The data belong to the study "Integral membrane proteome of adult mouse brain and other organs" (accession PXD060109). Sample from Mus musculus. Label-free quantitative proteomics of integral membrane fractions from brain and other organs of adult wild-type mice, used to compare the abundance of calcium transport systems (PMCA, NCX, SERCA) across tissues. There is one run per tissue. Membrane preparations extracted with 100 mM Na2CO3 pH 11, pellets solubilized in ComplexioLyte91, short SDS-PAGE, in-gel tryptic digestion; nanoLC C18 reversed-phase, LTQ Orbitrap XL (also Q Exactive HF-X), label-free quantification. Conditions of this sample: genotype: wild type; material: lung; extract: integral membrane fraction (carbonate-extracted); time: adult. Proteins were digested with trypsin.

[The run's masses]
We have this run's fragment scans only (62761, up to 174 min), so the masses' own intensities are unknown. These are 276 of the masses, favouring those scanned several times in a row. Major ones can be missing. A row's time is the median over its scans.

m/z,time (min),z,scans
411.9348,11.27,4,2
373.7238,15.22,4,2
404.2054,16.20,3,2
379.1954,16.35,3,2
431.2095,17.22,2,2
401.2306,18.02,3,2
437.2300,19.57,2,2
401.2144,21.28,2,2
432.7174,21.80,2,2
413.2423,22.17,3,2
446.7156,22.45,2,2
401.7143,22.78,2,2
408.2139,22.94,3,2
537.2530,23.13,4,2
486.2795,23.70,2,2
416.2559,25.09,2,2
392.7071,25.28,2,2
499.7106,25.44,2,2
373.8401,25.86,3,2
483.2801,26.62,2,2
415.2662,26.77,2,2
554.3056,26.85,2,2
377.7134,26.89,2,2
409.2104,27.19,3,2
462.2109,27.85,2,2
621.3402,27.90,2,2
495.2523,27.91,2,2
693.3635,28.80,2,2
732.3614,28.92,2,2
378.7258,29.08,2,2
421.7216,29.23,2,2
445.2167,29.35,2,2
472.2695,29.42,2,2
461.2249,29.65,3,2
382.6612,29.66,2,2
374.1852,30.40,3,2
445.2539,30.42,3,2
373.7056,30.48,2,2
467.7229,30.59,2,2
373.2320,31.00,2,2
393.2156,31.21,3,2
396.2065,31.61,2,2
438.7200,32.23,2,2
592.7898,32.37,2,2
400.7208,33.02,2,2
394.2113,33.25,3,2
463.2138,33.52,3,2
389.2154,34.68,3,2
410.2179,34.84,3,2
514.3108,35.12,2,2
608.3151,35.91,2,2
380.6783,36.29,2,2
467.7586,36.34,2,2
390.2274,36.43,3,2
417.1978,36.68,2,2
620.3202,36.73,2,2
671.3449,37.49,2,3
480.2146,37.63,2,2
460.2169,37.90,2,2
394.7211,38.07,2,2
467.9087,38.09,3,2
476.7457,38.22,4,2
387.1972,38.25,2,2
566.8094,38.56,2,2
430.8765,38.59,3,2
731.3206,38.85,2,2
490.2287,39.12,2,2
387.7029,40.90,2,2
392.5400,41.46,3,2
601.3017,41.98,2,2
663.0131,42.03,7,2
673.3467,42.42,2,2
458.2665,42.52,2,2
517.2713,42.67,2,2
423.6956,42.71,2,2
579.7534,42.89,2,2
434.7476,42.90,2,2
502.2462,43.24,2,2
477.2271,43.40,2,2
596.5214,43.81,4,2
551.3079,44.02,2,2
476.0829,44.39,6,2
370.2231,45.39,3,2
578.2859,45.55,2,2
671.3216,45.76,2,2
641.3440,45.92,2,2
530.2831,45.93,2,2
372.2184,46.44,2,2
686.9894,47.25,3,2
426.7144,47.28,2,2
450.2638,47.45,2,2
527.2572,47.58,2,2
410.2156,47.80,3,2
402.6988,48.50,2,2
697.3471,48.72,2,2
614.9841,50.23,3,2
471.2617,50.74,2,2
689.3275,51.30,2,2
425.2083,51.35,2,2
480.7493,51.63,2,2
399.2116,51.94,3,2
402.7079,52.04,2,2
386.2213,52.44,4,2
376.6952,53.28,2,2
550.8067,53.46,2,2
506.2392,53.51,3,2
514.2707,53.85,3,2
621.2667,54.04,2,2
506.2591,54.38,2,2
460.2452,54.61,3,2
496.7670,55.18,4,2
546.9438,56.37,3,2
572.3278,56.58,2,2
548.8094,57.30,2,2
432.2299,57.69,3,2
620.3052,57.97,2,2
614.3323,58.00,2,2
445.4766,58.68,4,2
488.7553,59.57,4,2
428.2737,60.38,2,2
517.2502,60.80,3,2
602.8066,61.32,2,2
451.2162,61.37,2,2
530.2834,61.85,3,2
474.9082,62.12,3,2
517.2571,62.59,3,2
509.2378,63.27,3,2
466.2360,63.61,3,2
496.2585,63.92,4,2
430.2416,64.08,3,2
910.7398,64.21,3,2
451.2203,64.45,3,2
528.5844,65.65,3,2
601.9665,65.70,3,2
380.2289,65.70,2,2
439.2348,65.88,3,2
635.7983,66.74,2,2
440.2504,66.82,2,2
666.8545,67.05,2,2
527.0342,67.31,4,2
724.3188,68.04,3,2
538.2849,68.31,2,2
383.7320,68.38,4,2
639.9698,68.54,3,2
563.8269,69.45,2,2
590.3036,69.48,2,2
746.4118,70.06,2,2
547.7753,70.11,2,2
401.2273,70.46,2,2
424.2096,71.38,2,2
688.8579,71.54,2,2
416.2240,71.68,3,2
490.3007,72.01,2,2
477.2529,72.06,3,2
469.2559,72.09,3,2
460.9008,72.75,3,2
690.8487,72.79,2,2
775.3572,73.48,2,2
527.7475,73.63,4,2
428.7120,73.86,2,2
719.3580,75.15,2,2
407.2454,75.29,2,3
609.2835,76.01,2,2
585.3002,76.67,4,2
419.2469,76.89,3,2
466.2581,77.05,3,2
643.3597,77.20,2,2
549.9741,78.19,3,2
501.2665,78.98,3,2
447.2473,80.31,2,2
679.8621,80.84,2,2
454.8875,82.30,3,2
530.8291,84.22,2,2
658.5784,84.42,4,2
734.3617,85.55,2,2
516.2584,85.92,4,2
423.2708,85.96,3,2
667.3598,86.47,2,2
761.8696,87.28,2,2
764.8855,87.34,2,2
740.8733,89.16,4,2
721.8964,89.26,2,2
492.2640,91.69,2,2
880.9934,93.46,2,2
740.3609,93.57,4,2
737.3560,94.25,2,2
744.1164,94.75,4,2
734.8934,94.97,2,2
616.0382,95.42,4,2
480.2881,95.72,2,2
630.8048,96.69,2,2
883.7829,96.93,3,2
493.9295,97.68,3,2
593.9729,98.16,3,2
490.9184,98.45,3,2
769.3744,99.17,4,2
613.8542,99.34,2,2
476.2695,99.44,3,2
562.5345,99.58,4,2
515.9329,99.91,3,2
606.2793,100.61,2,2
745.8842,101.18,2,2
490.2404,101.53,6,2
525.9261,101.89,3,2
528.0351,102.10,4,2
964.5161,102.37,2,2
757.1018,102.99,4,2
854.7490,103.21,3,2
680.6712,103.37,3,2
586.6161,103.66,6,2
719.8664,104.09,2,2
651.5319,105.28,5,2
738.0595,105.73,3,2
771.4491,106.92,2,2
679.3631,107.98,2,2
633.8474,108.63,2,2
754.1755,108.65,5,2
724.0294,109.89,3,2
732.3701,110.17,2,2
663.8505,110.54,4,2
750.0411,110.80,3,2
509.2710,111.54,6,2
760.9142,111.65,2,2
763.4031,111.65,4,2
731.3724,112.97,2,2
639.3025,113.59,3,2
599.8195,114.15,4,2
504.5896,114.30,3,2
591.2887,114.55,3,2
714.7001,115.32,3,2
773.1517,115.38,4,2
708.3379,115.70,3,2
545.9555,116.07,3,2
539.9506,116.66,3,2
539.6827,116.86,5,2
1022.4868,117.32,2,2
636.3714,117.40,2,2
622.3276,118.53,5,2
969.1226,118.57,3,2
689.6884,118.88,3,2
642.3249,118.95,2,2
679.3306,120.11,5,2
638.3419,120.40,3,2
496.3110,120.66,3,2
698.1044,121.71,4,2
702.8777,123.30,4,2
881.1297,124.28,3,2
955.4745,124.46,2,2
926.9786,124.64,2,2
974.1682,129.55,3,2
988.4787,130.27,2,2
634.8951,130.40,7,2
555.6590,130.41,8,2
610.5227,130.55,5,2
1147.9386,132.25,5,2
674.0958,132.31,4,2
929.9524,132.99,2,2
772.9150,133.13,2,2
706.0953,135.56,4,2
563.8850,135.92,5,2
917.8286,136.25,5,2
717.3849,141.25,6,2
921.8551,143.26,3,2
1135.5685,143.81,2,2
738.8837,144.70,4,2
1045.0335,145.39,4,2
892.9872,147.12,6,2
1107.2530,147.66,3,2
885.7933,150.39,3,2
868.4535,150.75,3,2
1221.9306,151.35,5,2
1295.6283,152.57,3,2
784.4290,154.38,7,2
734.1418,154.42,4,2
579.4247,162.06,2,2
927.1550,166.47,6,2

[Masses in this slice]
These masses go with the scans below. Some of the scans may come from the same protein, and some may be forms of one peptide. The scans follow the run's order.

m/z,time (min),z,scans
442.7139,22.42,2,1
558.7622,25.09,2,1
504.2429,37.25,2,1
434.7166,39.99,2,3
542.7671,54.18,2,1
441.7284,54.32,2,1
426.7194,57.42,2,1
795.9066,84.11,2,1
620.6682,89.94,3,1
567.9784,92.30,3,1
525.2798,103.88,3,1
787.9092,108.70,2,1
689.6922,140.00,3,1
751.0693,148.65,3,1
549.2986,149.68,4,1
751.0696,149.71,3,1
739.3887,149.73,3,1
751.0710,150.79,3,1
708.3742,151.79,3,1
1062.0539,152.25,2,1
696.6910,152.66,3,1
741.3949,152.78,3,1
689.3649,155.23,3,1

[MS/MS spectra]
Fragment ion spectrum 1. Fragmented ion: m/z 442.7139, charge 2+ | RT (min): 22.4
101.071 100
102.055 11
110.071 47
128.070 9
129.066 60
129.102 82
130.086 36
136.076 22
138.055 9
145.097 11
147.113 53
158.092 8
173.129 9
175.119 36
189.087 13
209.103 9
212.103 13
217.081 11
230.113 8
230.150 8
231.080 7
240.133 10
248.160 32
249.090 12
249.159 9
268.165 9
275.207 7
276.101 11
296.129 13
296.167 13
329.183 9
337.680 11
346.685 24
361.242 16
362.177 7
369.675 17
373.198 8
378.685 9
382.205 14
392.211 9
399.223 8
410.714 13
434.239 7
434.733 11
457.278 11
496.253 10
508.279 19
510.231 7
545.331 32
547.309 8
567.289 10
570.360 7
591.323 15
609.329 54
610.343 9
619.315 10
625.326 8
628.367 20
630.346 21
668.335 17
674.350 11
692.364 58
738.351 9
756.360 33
Peptide candidates:
#1 GAM(ox)TM(ox)LTK (confidence 0.99)
Peaks accounted for:
* 101.071 = a2
* 129.066 = b2
* 129.102 = y1-H2O
* 130.086 = y1-NH3
* 147.113 = y1
* 212.103 = b3-CH4SO
* 230.150 = y2-H2O
* 248.160 = y2
* 276.101 = b3
* 346.685 = y6-CH4SO 2+
* 361.242 = y3
* 362.177 = TM(ox)L internal
* 378.685 = y6 2+
* 410.714 = p-CH4SO 2+
* 508.279 = y4
* 545.331 = y5-CH4SO
* 609.329 = y5
* 692.364 = y6-CH4SO
* 738.351 = y6-H2O
* 756.360 = y6

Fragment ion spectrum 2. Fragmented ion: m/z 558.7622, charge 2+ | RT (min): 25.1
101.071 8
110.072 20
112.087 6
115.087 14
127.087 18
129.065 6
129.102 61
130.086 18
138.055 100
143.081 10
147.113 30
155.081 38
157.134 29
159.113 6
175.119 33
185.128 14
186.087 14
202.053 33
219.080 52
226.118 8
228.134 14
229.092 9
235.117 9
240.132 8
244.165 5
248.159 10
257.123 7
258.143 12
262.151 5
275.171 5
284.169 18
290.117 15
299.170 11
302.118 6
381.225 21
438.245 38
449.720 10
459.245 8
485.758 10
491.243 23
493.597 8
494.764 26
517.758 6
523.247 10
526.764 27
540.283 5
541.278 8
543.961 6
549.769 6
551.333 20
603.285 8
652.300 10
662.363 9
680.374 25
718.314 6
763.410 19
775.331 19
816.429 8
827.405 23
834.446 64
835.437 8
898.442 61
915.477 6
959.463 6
Peptide candidates:
#1 AM(ox)AM(ox)ELGPHK (confidence 0.99)
Peaks accounted for:
* 110.072 = H immonium
* 129.102 = y1-H2O
* 130.086 = y1-NH3
* 147.113 = y1
* 155.081 = b2-CH4SO
* 219.080 = b2
* 226.118 = b3-CH4SO
* 284.169 = y2
* 290.117 = b3
* 381.225 = y3
* 438.245 = y4
* 449.720 = y8 2+
* 491.243 = y9-CH4SO 2+
* 523.247 = y9 2+
* 526.764 = p-CH4SO 2+
* 551.333 = y5
* 662.363 = y6-H2O
* 680.374 = y6
* 763.410 = y7-CH4SO
* 827.405 = y7
* 834.446 = y8-CH4SO
* 898.442 = y8

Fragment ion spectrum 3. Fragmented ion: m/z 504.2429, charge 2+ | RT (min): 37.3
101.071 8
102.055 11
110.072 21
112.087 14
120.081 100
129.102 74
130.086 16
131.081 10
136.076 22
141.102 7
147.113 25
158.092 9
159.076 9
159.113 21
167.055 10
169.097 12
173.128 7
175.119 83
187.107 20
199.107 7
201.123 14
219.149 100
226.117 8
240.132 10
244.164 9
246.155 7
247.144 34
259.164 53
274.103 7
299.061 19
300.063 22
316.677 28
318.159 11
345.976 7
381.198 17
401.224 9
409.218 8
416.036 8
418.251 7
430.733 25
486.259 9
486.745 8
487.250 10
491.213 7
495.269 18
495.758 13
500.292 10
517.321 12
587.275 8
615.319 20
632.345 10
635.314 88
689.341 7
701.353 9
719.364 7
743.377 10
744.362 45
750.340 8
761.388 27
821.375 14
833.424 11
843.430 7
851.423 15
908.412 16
Peptide candidates:
#1 VSADP(ox)EFAR (confidence 0.55)
Peaks accounted for:
* 102.055 = E immonium
* 112.087 = R-NH3 immonium
* 120.081 = F immonium
* 158.092 = y1-NH3
* 159.113 = a2
* 169.097 = b2-H2O
* 175.119 = y1
* 187.107 = b2
* 240.132 = b3-H2O
* 246.155 = y2
* 274.103 = SAD internal
* 318.159 = y5 2+
* 635.314 = y5
* 750.340 = y6
* 821.375 = y7
* 908.412 = y8

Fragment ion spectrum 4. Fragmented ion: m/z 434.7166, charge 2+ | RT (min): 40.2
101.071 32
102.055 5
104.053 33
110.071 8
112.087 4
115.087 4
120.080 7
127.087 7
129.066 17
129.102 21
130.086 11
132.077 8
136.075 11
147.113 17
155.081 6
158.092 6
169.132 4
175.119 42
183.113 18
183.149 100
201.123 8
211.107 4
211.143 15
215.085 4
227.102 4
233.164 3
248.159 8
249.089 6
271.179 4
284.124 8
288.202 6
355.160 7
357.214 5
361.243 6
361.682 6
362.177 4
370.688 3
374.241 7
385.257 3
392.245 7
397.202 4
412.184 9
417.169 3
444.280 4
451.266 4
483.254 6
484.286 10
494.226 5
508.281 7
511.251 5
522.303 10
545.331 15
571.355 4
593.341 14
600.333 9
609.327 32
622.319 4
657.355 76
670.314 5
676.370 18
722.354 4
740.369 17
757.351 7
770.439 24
Relative to scan 1, this peptide measures about 15.99 Da lighter. Shared peaks include scan 1's b2, y1, y2, y3, y4 and y5. Moved by the same mass, divided by the ion's charge: that scan's y6 to 740.369, y6 2+ to 370.688.
Peptide candidates:
#1 GAMTM(ox)LTK (confidence 0.98)
Peaks accounted for:
* 101.071 = a2
* 104.053 = M immonium
* 129.066 = b2
* 129.102 = y1-H2O
* 130.086 = y1-NH3
* 147.113 = y1
* 248.159 = y2
* 361.243 = y3
* 361.682 = y6-H2O 2+
* 362.177 = y6-NH3 2+
* 370.688 = y6 2+
* 397.202 = y7-H2O 2+
* 444.280 = y4-CH4SO
* 508.281 = y4
* 545.331 = y5-CH4SO
* 609.327 = y5
* 676.370 = y6-CH4SO
* 722.354 = y6-H2O
* 740.369 = y6

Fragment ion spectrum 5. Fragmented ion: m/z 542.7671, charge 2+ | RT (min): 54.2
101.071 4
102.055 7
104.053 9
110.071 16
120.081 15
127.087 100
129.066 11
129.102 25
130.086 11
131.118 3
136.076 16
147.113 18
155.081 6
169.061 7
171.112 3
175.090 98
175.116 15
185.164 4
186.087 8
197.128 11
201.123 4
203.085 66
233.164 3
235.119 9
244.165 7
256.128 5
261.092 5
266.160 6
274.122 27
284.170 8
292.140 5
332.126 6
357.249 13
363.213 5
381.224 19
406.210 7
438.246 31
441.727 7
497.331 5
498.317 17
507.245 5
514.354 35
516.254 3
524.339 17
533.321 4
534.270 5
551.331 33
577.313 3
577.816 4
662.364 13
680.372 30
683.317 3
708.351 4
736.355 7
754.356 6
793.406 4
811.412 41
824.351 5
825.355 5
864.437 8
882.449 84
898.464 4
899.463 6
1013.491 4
Compared with scan 2, this peptide measures about 31.99 Da lighter. Recurring here: scan 2's y1, y2, y3, y4, y5 and y6. Shifted by that mass, divided by the ion's charge: scan 2's y9 2+ to 507.245.
Peptide candidates:
#1 AMAMELGPHK (confidence 0.99)
Peaks accounted for:
* 102.055 = E immonium
* 104.053 = M immonium
* 110.071 = H immonium
* 127.087 = GP-CO internal
* 129.102 = y1-H2O
* 130.086 = y1-NH3
* 147.113 = y1
* 155.081 = GP internal
* 171.112 = LG internal
* 175.090 = a2
* 203.085 = b2
* 235.119 = PH internal
* 261.092 = ME internal
* 266.160 = y2-H2O
* 274.122 = b3
* 284.170 = y2
* 292.140 = GPH internal
* 332.126 = AME internal
* 363.213 = y3-H2O
* 381.224 = y3
* 406.210 = y7 2+
* 438.246 = y4
* 441.727 = y8 2+
* 507.245 = y9 2+
* 551.331 = y5
* 662.364 = y6-H2O
* 680.372 = y6
* 793.406 = y7-H2O
* 811.412 = y7
* 864.437 = y8-H2O
* 882.449 = y8
* 1013.491 = y9

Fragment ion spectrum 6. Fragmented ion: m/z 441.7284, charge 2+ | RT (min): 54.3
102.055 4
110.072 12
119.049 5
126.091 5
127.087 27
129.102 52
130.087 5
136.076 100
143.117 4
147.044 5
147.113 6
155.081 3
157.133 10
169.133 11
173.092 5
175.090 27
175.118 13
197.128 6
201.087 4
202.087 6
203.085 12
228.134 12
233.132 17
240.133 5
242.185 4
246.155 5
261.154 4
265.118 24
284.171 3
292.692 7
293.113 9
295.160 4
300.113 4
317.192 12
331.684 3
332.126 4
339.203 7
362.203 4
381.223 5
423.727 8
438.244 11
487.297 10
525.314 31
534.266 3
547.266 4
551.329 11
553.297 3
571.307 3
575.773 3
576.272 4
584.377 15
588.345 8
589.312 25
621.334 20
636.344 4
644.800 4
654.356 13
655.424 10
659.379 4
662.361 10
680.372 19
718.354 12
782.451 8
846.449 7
Compared with scan 5, the neutral mass is about 202.08 Da lighter. Shared peaks include scan 5's b2, y1, y2, y3, y4, y5 and y6.
Peptide candidates:
#1 AMELGPHK (confidence 0.99)
Peaks accounted for:
* 102.055 = E immonium
* 110.072 = H immonium
* 129.102 = y1-H2O
* 130.087 = y1-NH3
* 147.113 = y1
* 175.090 = a2
* 203.085 = b2
* 284.171 = y2
* 331.684 = y6-H2O 2+
* 332.126 = b3
* 381.223 = y3
* 438.244 = y4
* 551.329 = y5
* 662.361 = y6-H2O
* 680.372 = y6

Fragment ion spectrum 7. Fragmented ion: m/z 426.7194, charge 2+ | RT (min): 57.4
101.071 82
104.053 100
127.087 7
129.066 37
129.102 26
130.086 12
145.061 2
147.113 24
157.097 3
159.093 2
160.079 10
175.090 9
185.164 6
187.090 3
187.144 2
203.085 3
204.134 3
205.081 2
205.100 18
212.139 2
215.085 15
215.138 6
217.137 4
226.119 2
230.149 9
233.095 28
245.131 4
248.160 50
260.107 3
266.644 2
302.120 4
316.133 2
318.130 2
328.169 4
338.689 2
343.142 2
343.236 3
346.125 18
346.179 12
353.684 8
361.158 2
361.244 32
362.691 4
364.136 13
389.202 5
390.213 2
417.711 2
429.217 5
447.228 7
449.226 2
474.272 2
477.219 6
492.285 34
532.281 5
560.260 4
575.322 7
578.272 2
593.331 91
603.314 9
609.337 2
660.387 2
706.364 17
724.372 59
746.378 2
Relative to scan 4, this peptide measures about 15.99 Da lighter. The peaks in common include scan 4's b2, y1, y2 and y3. Moved by the same mass, divided by the ion's charge: scan 4's y4 to 492.285, y5 to 593.331, y6 to 724.372, y6 2+ to 362.691.
Peptide candidates:
#1 GAMTMLTK (confidence 0.99)
Peaks accounted for:
* 101.071 = a2
* 104.053 = M immonium
* 129.066 = b2
* 129.102 = y1-H2O
* 130.086 = y1-NH3
* 147.113 = y1
* 175.090 = AM-CO internal
* 187.144 = LT-CO internal
* 203.085 = AM internal
* 205.100 = MT-CO internal
* 215.085 = MT-H2O internal
* 215.138 = LT internal
* 217.137 = ML-CO internal
* 230.149 = y2-H2O
* 233.095 = MT internal
* 245.131 = ML internal
* 248.160 = y2
* 260.107 = b3
* 328.169 = TML-H2O internal
* 343.142 = b4-H2O
* 343.236 = y3-H2O
* 346.125 = MTM-H2O internal
* 346.179 = TML internal
* 353.684 = y6-H2O 2+
* 361.158 = b4
* 361.244 = y3
* 362.691 = y6 2+
* 364.136 = MTM internal
* 389.202 = y7-H2O 2+
* 417.711 = p-H2O 2+
* 447.228 = TMLT internal
* 474.272 = y4-H2O
* 477.219 = MTML internal
* 492.285 = y4
* 575.322 = y5-H2O
* 593.331 = y5
* 706.364 = y6-H2O
* 724.372 = y6

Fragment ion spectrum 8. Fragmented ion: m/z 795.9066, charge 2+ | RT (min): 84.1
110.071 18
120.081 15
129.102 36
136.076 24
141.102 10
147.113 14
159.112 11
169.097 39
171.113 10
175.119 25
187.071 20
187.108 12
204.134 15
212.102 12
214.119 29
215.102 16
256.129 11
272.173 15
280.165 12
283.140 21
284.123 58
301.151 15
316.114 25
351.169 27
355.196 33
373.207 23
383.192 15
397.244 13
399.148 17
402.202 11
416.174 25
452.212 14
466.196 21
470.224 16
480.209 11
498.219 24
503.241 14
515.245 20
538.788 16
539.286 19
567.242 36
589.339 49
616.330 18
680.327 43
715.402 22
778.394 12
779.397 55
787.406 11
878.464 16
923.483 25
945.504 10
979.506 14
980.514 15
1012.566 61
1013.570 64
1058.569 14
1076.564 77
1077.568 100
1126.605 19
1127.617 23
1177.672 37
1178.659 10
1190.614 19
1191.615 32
Peptide candidates: not identified

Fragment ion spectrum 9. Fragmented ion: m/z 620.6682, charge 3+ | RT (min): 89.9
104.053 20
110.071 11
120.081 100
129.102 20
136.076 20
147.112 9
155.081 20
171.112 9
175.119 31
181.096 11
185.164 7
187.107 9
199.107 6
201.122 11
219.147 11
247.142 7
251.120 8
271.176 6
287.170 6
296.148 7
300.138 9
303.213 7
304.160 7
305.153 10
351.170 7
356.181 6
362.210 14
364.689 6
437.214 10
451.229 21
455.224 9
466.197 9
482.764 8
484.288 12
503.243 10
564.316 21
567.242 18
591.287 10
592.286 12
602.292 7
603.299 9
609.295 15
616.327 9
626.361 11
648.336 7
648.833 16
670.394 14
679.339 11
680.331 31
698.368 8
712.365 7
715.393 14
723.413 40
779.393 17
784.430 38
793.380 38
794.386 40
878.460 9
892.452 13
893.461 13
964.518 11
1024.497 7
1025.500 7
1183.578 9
Peptide candidates:
#1 IRVN(deam)SVNPTVVLTDM(ox)GK (confidence 0.90)
Peaks accounted for:
* 104.053 = M immonium
* 129.102 = y1-H2O
* 147.112 = y1
* 187.107 = y2-NH3
* 287.170 = y3-CH4SO
* 351.170 = y3
* 466.197 = y4
* 482.764 = b9-H2O 2+
* 484.288 = b4
* 503.243 = y5-CH4SO
* 567.242 = y5
* 616.327 = y6-CH4SO
* 670.394 = b6
* 680.331 = y6
* 715.393 = y7-CH4SO
* 779.393 = y7
* 784.430 = b7
* 878.460 = y8
* 964.518 = b9-H2O

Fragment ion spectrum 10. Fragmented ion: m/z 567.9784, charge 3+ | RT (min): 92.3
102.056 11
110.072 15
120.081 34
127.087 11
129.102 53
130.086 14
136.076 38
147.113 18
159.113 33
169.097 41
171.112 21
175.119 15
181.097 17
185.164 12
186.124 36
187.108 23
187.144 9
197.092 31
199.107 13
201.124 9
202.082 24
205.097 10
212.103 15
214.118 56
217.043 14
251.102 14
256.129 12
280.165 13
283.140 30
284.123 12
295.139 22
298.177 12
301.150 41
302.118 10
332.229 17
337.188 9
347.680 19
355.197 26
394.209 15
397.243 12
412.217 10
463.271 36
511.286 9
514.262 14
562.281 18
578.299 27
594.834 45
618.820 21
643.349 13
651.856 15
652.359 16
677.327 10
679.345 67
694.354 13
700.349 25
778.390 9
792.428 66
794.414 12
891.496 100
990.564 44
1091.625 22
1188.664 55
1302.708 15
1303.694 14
Peptide candidates:
#1 VNSVNPTVVLTDMGKK (confidence 0.99)
Peaks accounted for:
* 129.102 = y1-H2O
* 130.086 = y1-NH3
* 147.113 = y1
* 159.113 = SV-CO internal
* 169.097 = SV-H2O internal
* 171.112 = PT-CO internal
* 181.097 = PT-H2O internal
* 186.124 = a2
* 187.108 = SV internal
* 197.092 = b2-NH3
* 199.107 = PT internal
* 201.124 = TV internal
* 202.082 = NS internal
* 212.103 = NP internal
* 214.118 = b2
* 280.165 = PTV-H2O internal
* 283.140 = b3-H2O
* 284.123 = b3-NH3
* 298.177 = PTV internal
* 301.150 = b3
* 332.229 = y3
* 397.243 = PTVV internal
* 412.217 = VNPT internal
* 463.271 = y4
* 514.262 = b5
* 578.299 = y5
* 594.834 = y11 2+
* 643.349 = y12-NH3 2+
* 651.856 = y12 2+
* 652.359 = y12 2+ isotope
* 679.345 = y6
* 694.354 = b7-H2O
* 792.428 = y7
* 891.496 = y8
* 990.564 = y9
* 1188.664 = y11
* 1302.708 = y12

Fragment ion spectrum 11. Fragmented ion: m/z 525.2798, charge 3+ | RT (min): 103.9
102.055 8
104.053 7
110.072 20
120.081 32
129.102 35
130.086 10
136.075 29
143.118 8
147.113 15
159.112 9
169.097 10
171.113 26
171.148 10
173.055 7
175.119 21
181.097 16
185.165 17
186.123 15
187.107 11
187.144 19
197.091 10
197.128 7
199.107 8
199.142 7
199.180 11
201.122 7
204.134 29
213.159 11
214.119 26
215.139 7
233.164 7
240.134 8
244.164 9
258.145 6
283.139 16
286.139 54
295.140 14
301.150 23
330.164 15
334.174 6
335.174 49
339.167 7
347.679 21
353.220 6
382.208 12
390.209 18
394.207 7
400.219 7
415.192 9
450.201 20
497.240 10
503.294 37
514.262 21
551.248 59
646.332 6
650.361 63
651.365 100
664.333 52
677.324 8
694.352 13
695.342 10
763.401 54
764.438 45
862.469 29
Compared with scan 10, this peptide measures about 128.10 Da lighter. Recurring here: scan 10's b2, b3, b5 and y1. Shifted by that mass: that scan's y3 to 204.134 (y2 here), y4 to 335.174 (y3 here), y5 to 450.201 (y4 here), y6 to 551.248 (y5 here), y7 to 664.333 (y6 here).
Peptide candidates:
#1 VNSVNPTVVLTDMGK (confidence 0.99)
Peaks accounted for:
* 104.053 = M immonium
* 129.102 = y1-H2O
* 130.086 = y1-NH3
* 147.113 = y1
* 186.123 = a2
* 187.107 = y2-NH3
* 197.091 = b2-NH3
* 204.134 = y2
* 214.119 = b2
* 283.139 = b3-H2O
* 301.150 = b3
* 330.164 = LTD internal
* 335.174 = y3
* 382.208 = y7 2+
* 400.219 = b4
* 415.192 = NSVN internal
* 450.201 = y4
* 497.240 = b5-NH3
* 514.262 = b5
* 551.248 = y5
* 664.333 = y6
* 694.352 = b7-H2O
* 763.401 = y7
* 862.469 = y8
Looks chimeric with: GDLLFLTNR, charge 2, m/z 524.79; its peaks: b2 173.055, y1 175.119, b3 286.139, y3 390.209, y4 503.294, y5 650.361

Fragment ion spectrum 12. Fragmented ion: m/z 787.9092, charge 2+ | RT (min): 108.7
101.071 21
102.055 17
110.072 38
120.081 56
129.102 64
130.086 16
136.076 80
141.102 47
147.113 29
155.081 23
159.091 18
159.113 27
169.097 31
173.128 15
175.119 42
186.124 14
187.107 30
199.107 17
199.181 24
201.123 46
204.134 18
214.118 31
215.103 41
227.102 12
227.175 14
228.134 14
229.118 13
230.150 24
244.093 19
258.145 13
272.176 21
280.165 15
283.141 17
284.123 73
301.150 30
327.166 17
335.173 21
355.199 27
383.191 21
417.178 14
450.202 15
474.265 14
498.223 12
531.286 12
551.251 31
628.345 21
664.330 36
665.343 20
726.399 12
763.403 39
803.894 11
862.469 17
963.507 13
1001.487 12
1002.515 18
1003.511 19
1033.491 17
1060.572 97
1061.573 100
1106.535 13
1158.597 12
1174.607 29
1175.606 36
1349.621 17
Peptide candidates:
#1 VN(deam)SVNPTVVLTDMGK (confidence 0.45)
#2 VNSVN(deam)PTVVLTDMGK (confidence 0.45)
Fragments explained for the leading candidate:
* 129.102 = y1-H2O
* 130.086 = y1-NH3
* 147.113 = y1
* 186.124 = y2-H2O
* 187.107 = a2
* 204.134 = y2
* 215.103 = b2
* 283.141 = SVN-H2O internal
* 284.123 = b3-H2O
* 301.150 = SVN internal
* 335.173 = y3
* 383.191 = b4-H2O
* 450.202 = y4
* 498.223 = b5-NH3
* 551.251 = y5
* 628.345 = y12-H2O 2+
* 664.330 = y6
* 763.403 = y7
* 862.469 = y8
* 963.507 = y9
* 1060.572 = y10
* 1061.573 = y10 isotope
* 1174.607 = y11
* 1175.606 = y11 isotope

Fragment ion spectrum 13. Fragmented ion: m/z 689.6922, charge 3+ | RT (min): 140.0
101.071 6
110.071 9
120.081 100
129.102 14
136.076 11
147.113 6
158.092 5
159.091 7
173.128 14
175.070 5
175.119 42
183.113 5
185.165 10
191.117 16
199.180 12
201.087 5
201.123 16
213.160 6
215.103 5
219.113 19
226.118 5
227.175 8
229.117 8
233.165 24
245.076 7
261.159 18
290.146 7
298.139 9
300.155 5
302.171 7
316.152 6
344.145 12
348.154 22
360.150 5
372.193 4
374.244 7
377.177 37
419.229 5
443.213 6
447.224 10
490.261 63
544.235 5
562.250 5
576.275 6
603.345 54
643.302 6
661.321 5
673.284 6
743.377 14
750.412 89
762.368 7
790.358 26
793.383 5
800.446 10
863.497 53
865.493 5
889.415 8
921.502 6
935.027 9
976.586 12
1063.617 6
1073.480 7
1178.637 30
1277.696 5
Peptide candidates:
#1 FAEVEDVVN(deam)SILFLLSDR (confidence 0.99)
Peaks accounted for:
* 120.081 = F immonium
* 158.092 = y1-NH3
* 173.128 = SI-CO internal
* 175.119 = y1
* 183.113 = SI-H2O internal
* 191.117 = a2
* 199.180 = IL-CO internal
* 201.087 = AE internal
* 201.123 = SI internal
* 215.103 = DV internal
* 219.113 = b2
* 227.175 = IL internal
* 229.117 = EV internal
* 233.165 = LF-CO internal
* 245.076 = ED internal
* 261.159 = LF internal
* 290.146 = y2
* 298.139 = N(deam)SI-H2O internal
* 300.155 = AEV internal
* 302.171 = y5 2+
* 316.152 = N(deam)SI internal
* 344.145 = VED internal
* 348.154 = b3
* 360.150 = y3-NH3
* 374.244 = ILF internal
* 377.177 = y3
* 419.229 = a4
* 443.213 = VEDV internal
* 447.224 = b4
* 490.261 = y4
* 576.275 = b5
* 603.345 = y5
* 673.284 = b6-H2O
* 750.412 = y6
* 762.368 = a7
* 790.358 = b7
* 863.497 = y7
* 889.415 = b8
* 976.586 = y8
* 1063.617 = y9
* 1073.480 = b10-H2O
* 1178.637 = y10
* 1277.696 = y11

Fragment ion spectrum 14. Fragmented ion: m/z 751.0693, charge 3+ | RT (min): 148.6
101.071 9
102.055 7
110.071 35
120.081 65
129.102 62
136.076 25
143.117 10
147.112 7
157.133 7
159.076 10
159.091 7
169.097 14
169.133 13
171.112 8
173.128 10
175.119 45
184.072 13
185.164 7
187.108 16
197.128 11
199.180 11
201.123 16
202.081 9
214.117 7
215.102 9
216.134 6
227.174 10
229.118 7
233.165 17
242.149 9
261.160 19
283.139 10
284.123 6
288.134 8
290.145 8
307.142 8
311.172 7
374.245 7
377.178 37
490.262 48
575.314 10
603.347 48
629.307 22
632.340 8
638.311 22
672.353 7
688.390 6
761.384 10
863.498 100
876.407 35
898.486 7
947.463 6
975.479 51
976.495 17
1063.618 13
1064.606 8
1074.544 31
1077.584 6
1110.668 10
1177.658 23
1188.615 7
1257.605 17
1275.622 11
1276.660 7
Peptide candidates:
#1 KFAE(cam)VEDVVNSILFLLSDR (confidence 0.35)
#2 K(cam)FAEVEDVVNSILFLLSDR (confidence 0.15)
#3 KFAEVE(cam)DVVNSILFLLSDR (confidence 0.15)
Fragments explained for the leading candidate:
* 102.055 = E immonium
* 120.081 = F immonium
* 173.128 = SI-CO internal
* 175.119 = y1
* 184.072 = NS-H2O internal
* 187.108 = DV-CO internal
* 199.180 = IL-CO internal
* 201.123 = SI internal
* 202.081 = NS internal
* 214.117 = VN internal
* 215.102 = DV internal
* 227.174 = IL internal
* 229.118 = VE internal
* 233.165 = LF-CO internal
* 261.160 = LF internal
* 290.145 = y2
* 374.245 = ILF internal
* 377.178 = y3
* 490.262 = y4
* 603.347 = y5
* 629.307 = b11-H2O 2+
* 632.340 = b5
* 638.311 = b11 2+
* 761.384 = b6
* 863.498 = y7
* 876.407 = b7
* 975.479 = b8
* 1063.618 = y9
* 1074.544 = b9
* 1177.658 = y10
* 1257.605 = b11-H2O
* 1275.622 = b11

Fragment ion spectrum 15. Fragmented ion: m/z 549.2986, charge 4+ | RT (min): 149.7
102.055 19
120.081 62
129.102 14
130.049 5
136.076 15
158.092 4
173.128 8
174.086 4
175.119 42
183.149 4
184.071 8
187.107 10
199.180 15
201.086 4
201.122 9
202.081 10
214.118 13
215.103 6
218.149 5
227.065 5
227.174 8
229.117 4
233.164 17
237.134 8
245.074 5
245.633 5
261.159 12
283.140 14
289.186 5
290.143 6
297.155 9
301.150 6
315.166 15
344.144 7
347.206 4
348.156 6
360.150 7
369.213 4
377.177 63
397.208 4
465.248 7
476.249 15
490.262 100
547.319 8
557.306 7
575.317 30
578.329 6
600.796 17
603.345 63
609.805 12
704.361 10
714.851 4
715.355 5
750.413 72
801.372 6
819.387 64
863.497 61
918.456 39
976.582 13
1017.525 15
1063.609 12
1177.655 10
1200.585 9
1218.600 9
Relative to scan 13, the neutral mass is about 127.11 Da heavier. Shared peaks include scan 13's y2, y3, y4, y5, y6, y7, y8 and y9.
Peptide candidates:
#1 KFAEVEDVVNSILFLLSDR (confidence 0.99)
Peaks accounted for:
* 102.055 = E immonium
* 120.081 = F immonium
* 158.092 = y1-NH3
* 173.128 = SI-CO internal
* 174.086 = NS-CO internal
* 175.119 = y1
* 184.071 = NS-H2O internal
* 187.107 = DV-CO internal
* 199.180 = IL-CO internal
* 201.086 = AE internal
* 201.122 = SI internal
* 202.081 = NS internal
* 214.118 = VN internal
* 215.103 = DV internal
* 227.065 = ED-H2O internal
* 227.174 = IL internal
* 229.117 = EV internal
* 233.164 = LF-CO internal
* 245.074 = ED internal
* 245.633 = y4 2+
* 261.159 = LF internal
* 283.140 = VNS-H2O internal
* 290.143 = y2
* 297.155 = NSI-H2O internal
* 301.150 = VNS internal
* 315.166 = NSI internal
* 344.144 = VED internal
* 347.206 = b3
* 348.156 = FAE internal
* 360.150 = y3-NH3
* 377.177 = y3
* 476.249 = b4
* 490.262 = y4
* 547.319 = a5
* 557.306 = b5-H2O
* 575.317 = b5
* 600.796 = b11-H2O 2+
* 603.345 = y5
* 609.805 = b11 2+
* 704.361 = b6
* 750.413 = y6
* 801.372 = b7-H2O
* 819.387 = b7
* 863.497 = y7
* 918.456 = b8
* 976.582 = y8
* 1017.525 = b9
* 1063.609 = y9
* 1177.655 = y10
* 1200.585 = b11-H2O
* 1218.600 = b11

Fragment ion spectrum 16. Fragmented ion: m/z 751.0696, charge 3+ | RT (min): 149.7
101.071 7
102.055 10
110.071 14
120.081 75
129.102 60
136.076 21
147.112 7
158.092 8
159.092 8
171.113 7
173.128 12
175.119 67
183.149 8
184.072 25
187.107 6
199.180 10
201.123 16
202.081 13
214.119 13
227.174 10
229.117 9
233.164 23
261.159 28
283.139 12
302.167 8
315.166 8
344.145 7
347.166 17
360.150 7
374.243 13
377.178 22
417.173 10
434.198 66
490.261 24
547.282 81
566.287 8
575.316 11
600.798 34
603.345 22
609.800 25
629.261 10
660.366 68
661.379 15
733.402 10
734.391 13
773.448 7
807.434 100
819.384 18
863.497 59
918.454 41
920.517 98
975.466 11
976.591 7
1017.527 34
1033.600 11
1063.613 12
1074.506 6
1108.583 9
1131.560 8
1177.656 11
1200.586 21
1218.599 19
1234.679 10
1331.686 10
Compared with scan 15, this peptide measures about 57.02 Da heavier. Shared peaks include scan 15's b5, b7, b8, b9, b11, b11 2+ and y1. Moved by the same mass: that scan's y2 to 347.166, y3 to 434.198, y4 to 547.282, y5 to 660.366, y6 to 807.434.
Peptide candidates:
#1 KFAEVEDVVNSILFLLSD(cam)R (confidence 0.90)
Peaks accounted for:
* 102.055 = E immonium
* 120.081 = F immonium
* 158.092 = y1-NH3
* 173.128 = SI-CO internal
* 175.119 = y1
* 184.072 = NS-H2O internal
* 199.180 = IL-CO internal
* 201.123 = SI internal
* 202.081 = NS internal
* 214.119 = VN internal
* 227.174 = IL internal
* 229.117 = EV internal
* 233.164 = LF-CO internal
* 261.159 = LF internal
* 315.166 = NSI internal
* 344.145 = VED internal
* 347.166 = y2
* 374.243 = ILF internal
* 417.173 = y3-NH3
* 434.198 = y3
* 547.282 = y4
* 566.287 = b10 2+
* 575.316 = b5
* 600.798 = b11-H2O 2+
* 609.800 = b11 2+
* 660.366 = y5
* 807.434 = y6
* 819.384 = b7
* 918.454 = b8
* 920.517 = y7
* 1017.527 = b9
* 1033.600 = y8
* 1131.560 = b10
* 1200.586 = b11-H2O
* 1218.599 = b11
* 1234.679 = y10
* 1331.686 = b12

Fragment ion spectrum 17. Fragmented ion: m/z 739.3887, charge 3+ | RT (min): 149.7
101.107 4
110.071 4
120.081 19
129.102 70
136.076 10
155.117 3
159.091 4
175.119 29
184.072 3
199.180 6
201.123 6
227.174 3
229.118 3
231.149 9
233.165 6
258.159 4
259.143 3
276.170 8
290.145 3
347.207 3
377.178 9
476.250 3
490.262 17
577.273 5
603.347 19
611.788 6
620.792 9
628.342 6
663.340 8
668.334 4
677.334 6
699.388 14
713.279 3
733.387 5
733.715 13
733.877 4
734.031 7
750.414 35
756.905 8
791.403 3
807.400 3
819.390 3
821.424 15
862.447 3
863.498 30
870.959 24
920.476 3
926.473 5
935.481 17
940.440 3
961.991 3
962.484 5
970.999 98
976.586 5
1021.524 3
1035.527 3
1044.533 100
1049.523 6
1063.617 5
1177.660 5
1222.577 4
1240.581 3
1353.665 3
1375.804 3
Relative to scan 15, the neutral mass is about 21.98 Da heavier. The peaks in common include that scan's y3, y4, y5, y6, y7, y8, y9 and y10. Shifted by that mass, divided by the ion's charge: that scan's b8 to 940.440, b11 to 1240.581, b11 2+ to 620.792.
Peptide candidates:
#1 KFAEVEDVVNSILFLLSDR + a sodium ion in place of a proton (+21.982 Da) (site open) (confidence 0.90)
Peaks accounted for:
* 101.107 = a1
* 120.081 = F immonium
* 175.119 = y1
* 199.180 = IL-CO internal
* 201.123 = SI internal
* 227.174 = IL internal
* 229.118 = EV internal
* 258.159 = b2-H2O
* 259.143 = b2-NH3
* 276.170 = b2
* 290.145 = y2
* 347.207 = b3
* 377.178 = y3
* 476.250 = b4
* 490.262 = y4
* 577.273 = b10 2+
* 603.347 = y5
* 611.788 = b11-H2O 2+
* 620.792 = b11 2+
* 668.334 = b12-H2O 2+
* 677.334 = b12 2+
* 733.387 = p-H2O 3+
* 733.715 = p-NH3 3+
* 733.877 = b13 2+
* 750.414 = y6
* 756.905 = y13 2+
* 821.424 = y14 2+
* 862.447 = y15-NH3 2+
* 863.498 = y7
* 870.959 = y15 2+
* 926.473 = y16-H2O 2+
* 935.481 = y16 2+
* 940.440 = b8
* 961.991 = y17-H2O 2+
* 962.484 = y17-NH3 2+
* 970.999 = y17 2+
* 976.586 = y8
* 1021.524 = b18 2+
* 1035.527 = y18-H2O 2+
* 1044.533 = y18 2+
* 1063.617 = y9
* 1177.660 = y10
* 1222.577 = b11-H2O
* 1240.581 = b11
* 1353.665 = b12
* 1375.804 = y12

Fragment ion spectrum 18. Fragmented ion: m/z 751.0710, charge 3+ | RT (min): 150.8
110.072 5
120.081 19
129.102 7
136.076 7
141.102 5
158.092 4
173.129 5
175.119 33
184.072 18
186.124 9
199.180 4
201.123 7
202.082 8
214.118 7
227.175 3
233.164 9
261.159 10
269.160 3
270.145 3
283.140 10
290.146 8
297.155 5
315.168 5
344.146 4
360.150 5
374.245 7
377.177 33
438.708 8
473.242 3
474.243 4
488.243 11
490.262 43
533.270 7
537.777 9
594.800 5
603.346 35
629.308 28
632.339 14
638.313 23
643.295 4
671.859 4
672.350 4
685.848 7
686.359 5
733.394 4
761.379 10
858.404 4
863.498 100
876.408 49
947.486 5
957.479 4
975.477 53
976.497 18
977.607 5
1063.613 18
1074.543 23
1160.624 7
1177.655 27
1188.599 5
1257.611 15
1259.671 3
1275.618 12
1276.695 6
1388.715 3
Against scan 15, the neutral mass is about 57.03 Da heavier. The peaks in common include scan 15's y1, y2, y3, y4, y5, y7, y9 and y10. Shifted by that mass: that scan's b4 to 533.270, b5 to 632.339, b6 to 761.379, b7 to 876.408, b8 to 975.477.
Peptide candidates:
#1 K(cam)FAEVEDVVNSILFLLSDR (confidence 0.70)
#2 KFAE(cam)VEDVVNSILFLLSDR (confidence 0.10)
#3 (cam)-KFAEVEDVVNSILFLLSDR (confidence 0.05)
Fragments explained for the leading candidate:
* 120.081 = F immonium
* 158.092 = y1-NH3
* 173.129 = SI-CO internal
* 175.119 = y1
* 184.072 = NS-H2O internal
* 186.124 = VN-CO internal
* 199.180 = IL-CO internal
* 201.123 = SI internal
* 202.082 = NS internal
* 214.118 = VN internal
* 227.175 = IL internal
* 233.164 = LF-CO internal
* 261.159 = LF internal
* 290.146 = y2
* 297.155 = NSI-H2O internal
* 315.168 = NSI internal
* 344.146 = VED internal
* 360.150 = y3-NH3
* 374.245 = ILF internal
* 377.177 = y3
* 438.708 = b7 2+
* 488.243 = b8 2+
* 490.262 = y4
* 533.270 = b4
* 537.777 = b9 2+
* 594.800 = b10 2+
* 603.346 = y5
* 629.308 = b11-H2O 2+
* 632.339 = b5
* 638.313 = b11 2+
* 685.848 = b12-H2O 2+
* 733.394 = y6-NH3
* 761.379 = b6
* 858.404 = b7-H2O
* 863.498 = y7
* 876.408 = b7
* 947.486 = a8
* 975.477 = b8
* 1063.613 = y9
* 1074.543 = b9
* 1160.624 = y10-NH3
* 1177.655 = y10
* 1257.611 = b11-H2O
* 1275.618 = b11
* 1388.715 = b12

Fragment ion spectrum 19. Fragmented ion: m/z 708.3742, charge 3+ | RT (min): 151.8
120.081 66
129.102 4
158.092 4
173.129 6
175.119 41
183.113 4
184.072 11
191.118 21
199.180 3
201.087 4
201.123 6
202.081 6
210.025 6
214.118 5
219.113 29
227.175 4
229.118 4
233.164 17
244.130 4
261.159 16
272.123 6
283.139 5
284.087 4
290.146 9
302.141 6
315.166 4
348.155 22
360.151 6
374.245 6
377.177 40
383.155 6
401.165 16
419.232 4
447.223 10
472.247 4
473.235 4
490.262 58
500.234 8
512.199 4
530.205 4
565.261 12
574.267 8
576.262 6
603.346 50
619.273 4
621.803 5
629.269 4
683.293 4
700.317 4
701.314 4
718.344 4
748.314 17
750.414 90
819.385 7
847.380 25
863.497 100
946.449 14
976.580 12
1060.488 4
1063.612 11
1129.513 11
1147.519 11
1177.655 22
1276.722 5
Relative to scan 13, this peptide measures about 56.05 Da heavier. Recurring here: that scan's y2, y3, y4, y5, y6, y7, y8 and y9.
Peptide candidates:
#1 FAEVED(cam)VVNSILFLLSDR (confidence 0.80)
#2 FAEVE(cam)DVVNSILFLLSDR (confidence 0.10)
Fragments explained for the leading candidate:
* 120.081 = F immonium
* 158.092 = y1-NH3
* 173.129 = SI-CO internal
* 175.119 = y1
* 183.113 = SI-H2O internal
* 184.072 = NS-H2O internal
* 191.118 = a2
* 199.180 = IL-CO internal
* 201.087 = AE internal
* 201.123 = SI internal
* 202.081 = NS internal
* 214.118 = VN internal
* 219.113 = b2
* 227.175 = IL internal
* 229.118 = EV internal
* 233.164 = LF-CO internal
* 244.130 = D(cam)V-CO internal
* 261.159 = LF internal
* 272.123 = D(cam)V internal
* 290.146 = y2
* 315.166 = NSI internal
* 348.155 = b3
* 360.151 = y3-NH3
* 374.245 = ILF internal
* 377.177 = y3
* 383.155 = VED(cam)-H2O internal
* 401.165 = VED(cam) internal
* 447.223 = b4
* 472.247 = y4-H2O
* 473.235 = y4-NH3
* 490.262 = y4
* 500.234 = VED(cam)V internal
* 530.205 = EVED(cam) internal
* 576.262 = b5
* 603.346 = y5
* 748.314 = b6
* 750.414 = y6
* 819.385 = a7
* 847.380 = b7
* 863.497 = y7
* 946.449 = b8
* 976.580 = y8
* 1060.488 = b9
* 1063.612 = y9
* 1129.513 = b10-H2O
* 1147.519 = b10
* 1177.655 = y10
* 1276.722 = y11

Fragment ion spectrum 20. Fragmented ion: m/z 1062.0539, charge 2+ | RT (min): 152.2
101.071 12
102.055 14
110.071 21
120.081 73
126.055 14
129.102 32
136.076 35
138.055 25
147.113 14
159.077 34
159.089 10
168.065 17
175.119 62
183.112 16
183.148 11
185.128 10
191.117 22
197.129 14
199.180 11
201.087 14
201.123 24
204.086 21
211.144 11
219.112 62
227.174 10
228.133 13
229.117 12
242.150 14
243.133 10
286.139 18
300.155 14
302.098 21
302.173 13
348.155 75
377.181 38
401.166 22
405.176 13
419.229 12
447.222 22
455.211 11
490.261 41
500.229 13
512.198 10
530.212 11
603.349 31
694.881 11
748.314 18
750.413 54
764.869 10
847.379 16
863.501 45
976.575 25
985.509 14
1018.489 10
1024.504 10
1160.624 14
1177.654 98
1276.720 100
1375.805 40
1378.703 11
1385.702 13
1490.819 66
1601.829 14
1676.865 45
Against scan 13, the neutral mass is about 56.04 Da heavier. Recurring here: that scan's b4, y1, y3, y4, y5, y6, y7 and y8.
Peptide candidates:
#1 FAEVE(cam)DVVNSILFLLSDR (confidence 0.90)
Peaks accounted for:
* 102.055 = E immonium
* 120.081 = F immonium
* 175.119 = y1
* 183.112 = SI-H2O internal
* 191.117 = a2
* 199.180 = IL-CO internal
* 201.087 = AE internal
* 201.123 = SI internal
* 219.112 = b2
* 227.174 = IL internal
* 229.117 = EV internal
* 286.139 = VE(cam) internal
* 300.155 = AEV internal
* 302.098 = E(cam)D internal
* 348.155 = b3
* 377.181 = y3
* 401.166 = VE(cam)D internal
* 419.229 = a4
* 447.222 = b4
* 490.261 = y4
* 530.212 = EVE(cam)D internal
* 603.349 = y5
* 748.314 = b6
* 750.413 = y6
* 847.379 = b7
* 863.501 = y7
* 976.575 = y8
* 1160.624 = y10-NH3
* 1177.654 = y10
* 1276.720 = y11
* 1375.805 = y12
* 1490.819 = y13
* 1676.865 = y14

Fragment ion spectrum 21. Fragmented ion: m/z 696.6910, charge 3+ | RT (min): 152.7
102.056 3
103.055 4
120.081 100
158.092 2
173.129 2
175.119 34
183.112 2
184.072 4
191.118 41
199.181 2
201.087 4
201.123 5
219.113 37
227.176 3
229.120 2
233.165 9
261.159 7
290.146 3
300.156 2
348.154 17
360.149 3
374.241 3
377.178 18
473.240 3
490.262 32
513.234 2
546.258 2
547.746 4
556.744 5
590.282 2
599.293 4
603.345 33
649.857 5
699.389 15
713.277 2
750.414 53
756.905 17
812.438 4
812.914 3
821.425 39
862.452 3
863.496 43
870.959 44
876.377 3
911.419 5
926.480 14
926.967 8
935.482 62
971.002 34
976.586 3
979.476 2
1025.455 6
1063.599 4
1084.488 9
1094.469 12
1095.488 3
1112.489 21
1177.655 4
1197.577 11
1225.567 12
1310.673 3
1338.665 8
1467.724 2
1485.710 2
Compared with scan 20, this peptide measures about 35.04 Da lighter. The peaks in common include that scan's y1, y3, y4, y5, y6, y7, y8 and y10. Moved by the same mass: scan 20's b6 to 713.277.
Peptide candidates:
#1 FAEVEDVVNSILFLLSDR and a sodium ion in place of a proton (+21.982 Da), position not fixed by the fragments (confidence 0.90)
Peaks accounted for:
* 102.056 = E immonium
* 120.081 = F immonium
* 158.092 = y1-NH3
* 173.129 = SI-CO internal
* 175.119 = y1
* 183.112 = SI-H2O internal
* 191.118 = a2
* 199.181 = IL-CO internal
* 201.087 = AE internal
* 201.123 = SI internal
* 219.113 = b2
* 227.176 = IL internal
* 229.120 = EV internal
* 233.165 = LF-CO internal
* 261.159 = LF internal
* 290.146 = y2
* 300.156 = AEV internal
* 348.154 = b3
* 360.149 = y3-NH3
* 374.241 = ILF internal
* 377.178 = y3
* 473.240 = y4-NH3
* 490.262 = y4
* 603.345 = y5
* 713.277 = b6
* 750.414 = y6
* 756.905 = y13 2+
* 812.914 = y14-NH3 2+
* 821.425 = y14 2+
* 862.452 = y15-NH3 2+
* 863.496 = y7
* 870.959 = y15 2+
* 911.419 = b8
* 926.480 = y16-H2O 2+
* 926.967 = y16-NH3 2+
* 935.482 = y16 2+
* 971.002 = y17 2+
* 976.586 = y8
* 1025.455 = b9
* 1084.488 = a10
* 1094.469 = b10-H2O
* 1112.489 = b10
* 1177.655 = y10
* 1197.577 = a11
* 1225.567 = b11
* 1338.665 = b12
* 1467.724 = b13-H2O
* 1485.710 = b13

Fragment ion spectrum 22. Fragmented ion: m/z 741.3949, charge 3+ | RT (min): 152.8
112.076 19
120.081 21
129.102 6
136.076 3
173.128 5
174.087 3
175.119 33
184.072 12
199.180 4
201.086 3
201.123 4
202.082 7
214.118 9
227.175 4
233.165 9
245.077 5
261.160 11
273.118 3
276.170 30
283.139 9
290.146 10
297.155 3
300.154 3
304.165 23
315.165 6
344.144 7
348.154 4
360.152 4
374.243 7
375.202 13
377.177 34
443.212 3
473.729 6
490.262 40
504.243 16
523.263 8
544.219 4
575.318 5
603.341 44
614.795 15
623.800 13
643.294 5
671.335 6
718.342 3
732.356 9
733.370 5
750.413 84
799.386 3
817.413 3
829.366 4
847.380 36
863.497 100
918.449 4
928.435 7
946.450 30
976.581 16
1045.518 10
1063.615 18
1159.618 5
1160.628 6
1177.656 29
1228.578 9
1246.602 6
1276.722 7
Compared with scan 15, the neutral mass is about 28.00 Da heavier. The peaks in common include that scan's y3, y4, y5, y6, y7, y8, y9 and y10. Shifted by that mass: that scan's b3 to 375.202, b4 to 504.243, b6 to 732.356, b7 to 847.380, b8 to 946.450.
Peptide candidates:
#1 (fo)-KFAEVEDVVNSILFLLSDR (confidence 0.55)
#2 K(fo)FAEVEDVVNSILFLLSDR (confidence 0.10)
Fragments explained for the leading candidate:
* 120.081 = F immonium
* 129.102 = a1
* 173.128 = SI-CO internal
* 174.087 = NS-CO internal
* 175.119 = y1
* 184.072 = NS-H2O internal
* 199.180 = IL-CO internal
* 201.086 = AE internal
* 201.123 = SI internal
* 202.082 = NS internal
* 214.118 = VN internal
* 227.175 = IL internal
* 233.165 = LF-CO internal
* 245.077 = ED internal
* 261.160 = LF internal
* 273.118 = y2-NH3
* 276.170 = a2
* 290.146 = y2
* 297.155 = NSI-H2O internal
* 300.154 = AEV internal
* 304.165 = b2
* 315.165 = NSI internal
* 344.144 = VED internal
* 348.154 = FAE internal
* 360.152 = y3-NH3
* 374.243 = ILF internal
* 375.202 = b3
* 377.177 = y3
* 443.212 = VEDV internal
* 473.729 = b8 2+
* 490.262 = y4
* 504.243 = b4
* 523.263 = b9 2+
* 603.341 = y5
* 614.795 = b11-H2O 2+
* 623.800 = b11 2+
* 671.335 = b12-H2O 2+
* 732.356 = b6
* 750.413 = y6
* 829.366 = b7-H2O
* 847.380 = b7
* 863.497 = y7
* 918.449 = a8
* 928.435 = b8-H2O
* 946.450 = b8
* 976.581 = y8
* 1045.518 = b9
* 1063.615 = y9
* 1160.628 = y10-NH3
* 1177.656 = y10
* 1228.578 = b11-H2O
* 1246.602 = b11
* 1276.722 = y11

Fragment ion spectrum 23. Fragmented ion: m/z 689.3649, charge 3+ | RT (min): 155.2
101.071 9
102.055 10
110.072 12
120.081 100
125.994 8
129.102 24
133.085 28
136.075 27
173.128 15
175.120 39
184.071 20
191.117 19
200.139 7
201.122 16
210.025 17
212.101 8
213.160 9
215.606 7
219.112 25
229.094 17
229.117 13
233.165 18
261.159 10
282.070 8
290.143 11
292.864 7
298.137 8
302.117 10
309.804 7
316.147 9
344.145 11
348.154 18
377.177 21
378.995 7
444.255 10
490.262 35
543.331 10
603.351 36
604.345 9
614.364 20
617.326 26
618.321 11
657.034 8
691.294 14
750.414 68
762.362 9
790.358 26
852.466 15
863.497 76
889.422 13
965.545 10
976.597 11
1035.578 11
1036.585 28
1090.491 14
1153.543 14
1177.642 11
Relative to scan 20, the neutral mass is about 57.02 Da lighter. Shared peaks include scan 20's y1, y3, y4, y5, y6, y7, y8 and y10. Shifted by that mass: scan 20's b6 to 691.294, b7 to 790.358.
Peptide candidates:
#1 FAEVEDVVNSILFLLSDR (confidence 0.99)
Peaks accounted for:
* 102.055 = E immonium
* 120.081 = F immonium
* 173.128 = SI-CO internal
* 175.120 = y1
* 191.117 = a2
* 201.122 = SI internal
* 219.112 = b2
* 229.117 = EV internal
* 233.165 = LF-CO internal
* 261.159 = LF internal
* 290.143 = y2
* 298.137 = LSD-H2O internal
* 316.147 = LSD internal
* 344.145 = VED internal
* 348.154 = b3
* 377.177 = y3
* 490.262 = y4
* 603.351 = y5
* 691.294 = b6
* 750.414 = y6
* 762.362 = a7
* 790.358 = b7
* 863.497 = y7
* 889.422 = b8
* 976.597 = y8
* 1090.491 = b10
* 1177.642 = y10

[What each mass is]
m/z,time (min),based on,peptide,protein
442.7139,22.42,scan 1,GAM(ox)TM(ox)LTK,Cbr2
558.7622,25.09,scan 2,AM(ox)AM(ox)ELGPHK,Cbr2
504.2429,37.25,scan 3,VSADP(ox)EFAR (uncertain),"Cbr2, if the peptide is right"
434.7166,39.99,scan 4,GAMTM(ox)LTK,Cbr2
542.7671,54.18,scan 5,AMAMELGPHK,Cbr2
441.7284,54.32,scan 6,AMELGPHK,Cbr2
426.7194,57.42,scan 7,GAMTMLTK,Cbr2
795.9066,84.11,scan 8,no label,-
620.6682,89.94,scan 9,IRVN(deam)SVNPTVVLTDM(ox)GK,Cbr2
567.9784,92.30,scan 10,VNSVNPTVVLTDMGKK,Cbr2
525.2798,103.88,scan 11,VNSVNPTVVLTDMGK,Cbr2
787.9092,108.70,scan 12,VN(deam)SVNPTVVLTDMGK (site uncertain),Cbr2
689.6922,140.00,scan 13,FAEVEDVVN(deam)SILFLLSDR,Cbr2
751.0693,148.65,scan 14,KFAE(cam)VEDVVNSILFLLSDR (only a guess),"Cbr2, if the peptide is right"
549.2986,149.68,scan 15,KFAEVEDVVNSILFLLSDR,Cbr2
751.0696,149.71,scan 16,KFAEVEDVVNSILFLLSD(cam)R,Cbr2
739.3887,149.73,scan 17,KFAEVEDVVNSILFLLSDR + a sodium ion in place of a proton (+21.982 Da) (site open),Cbr2
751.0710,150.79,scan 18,K(cam)FAEVEDVVNSILFLLSDR (site uncertain),Cbr2
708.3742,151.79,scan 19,FAEVED(cam)VVNSILFLLSDR (site uncertain),Cbr2
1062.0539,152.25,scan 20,FAEVE(cam)DVVNSILFLLSDR,Cbr2
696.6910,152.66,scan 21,FAEVEDVVNSILFLLSDR with a sodium ion in place of a proton (+21.982 Da); the site is not settled,Cbr2
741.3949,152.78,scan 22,(fo)-KFAEVEDVVNSILFLLSDR (uncertain),"Cbr2, if the peptide is right"
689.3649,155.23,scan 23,FAEVEDVVNSILFLLSDR,Cbr2

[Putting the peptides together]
- Scans 1, 2, 4, 5, 6, 7, 9, 10, 11, 12, 13, 15, 16, 17, 18, 19, 20, 21 and 23: 8 peptides of Carbonyl reductase [NADPH] 2 (Cbr2, P08074). These scans cover residues 154-189 and 208-226 of its 244 residues. Scans 3, 14 and 22 may belong here too.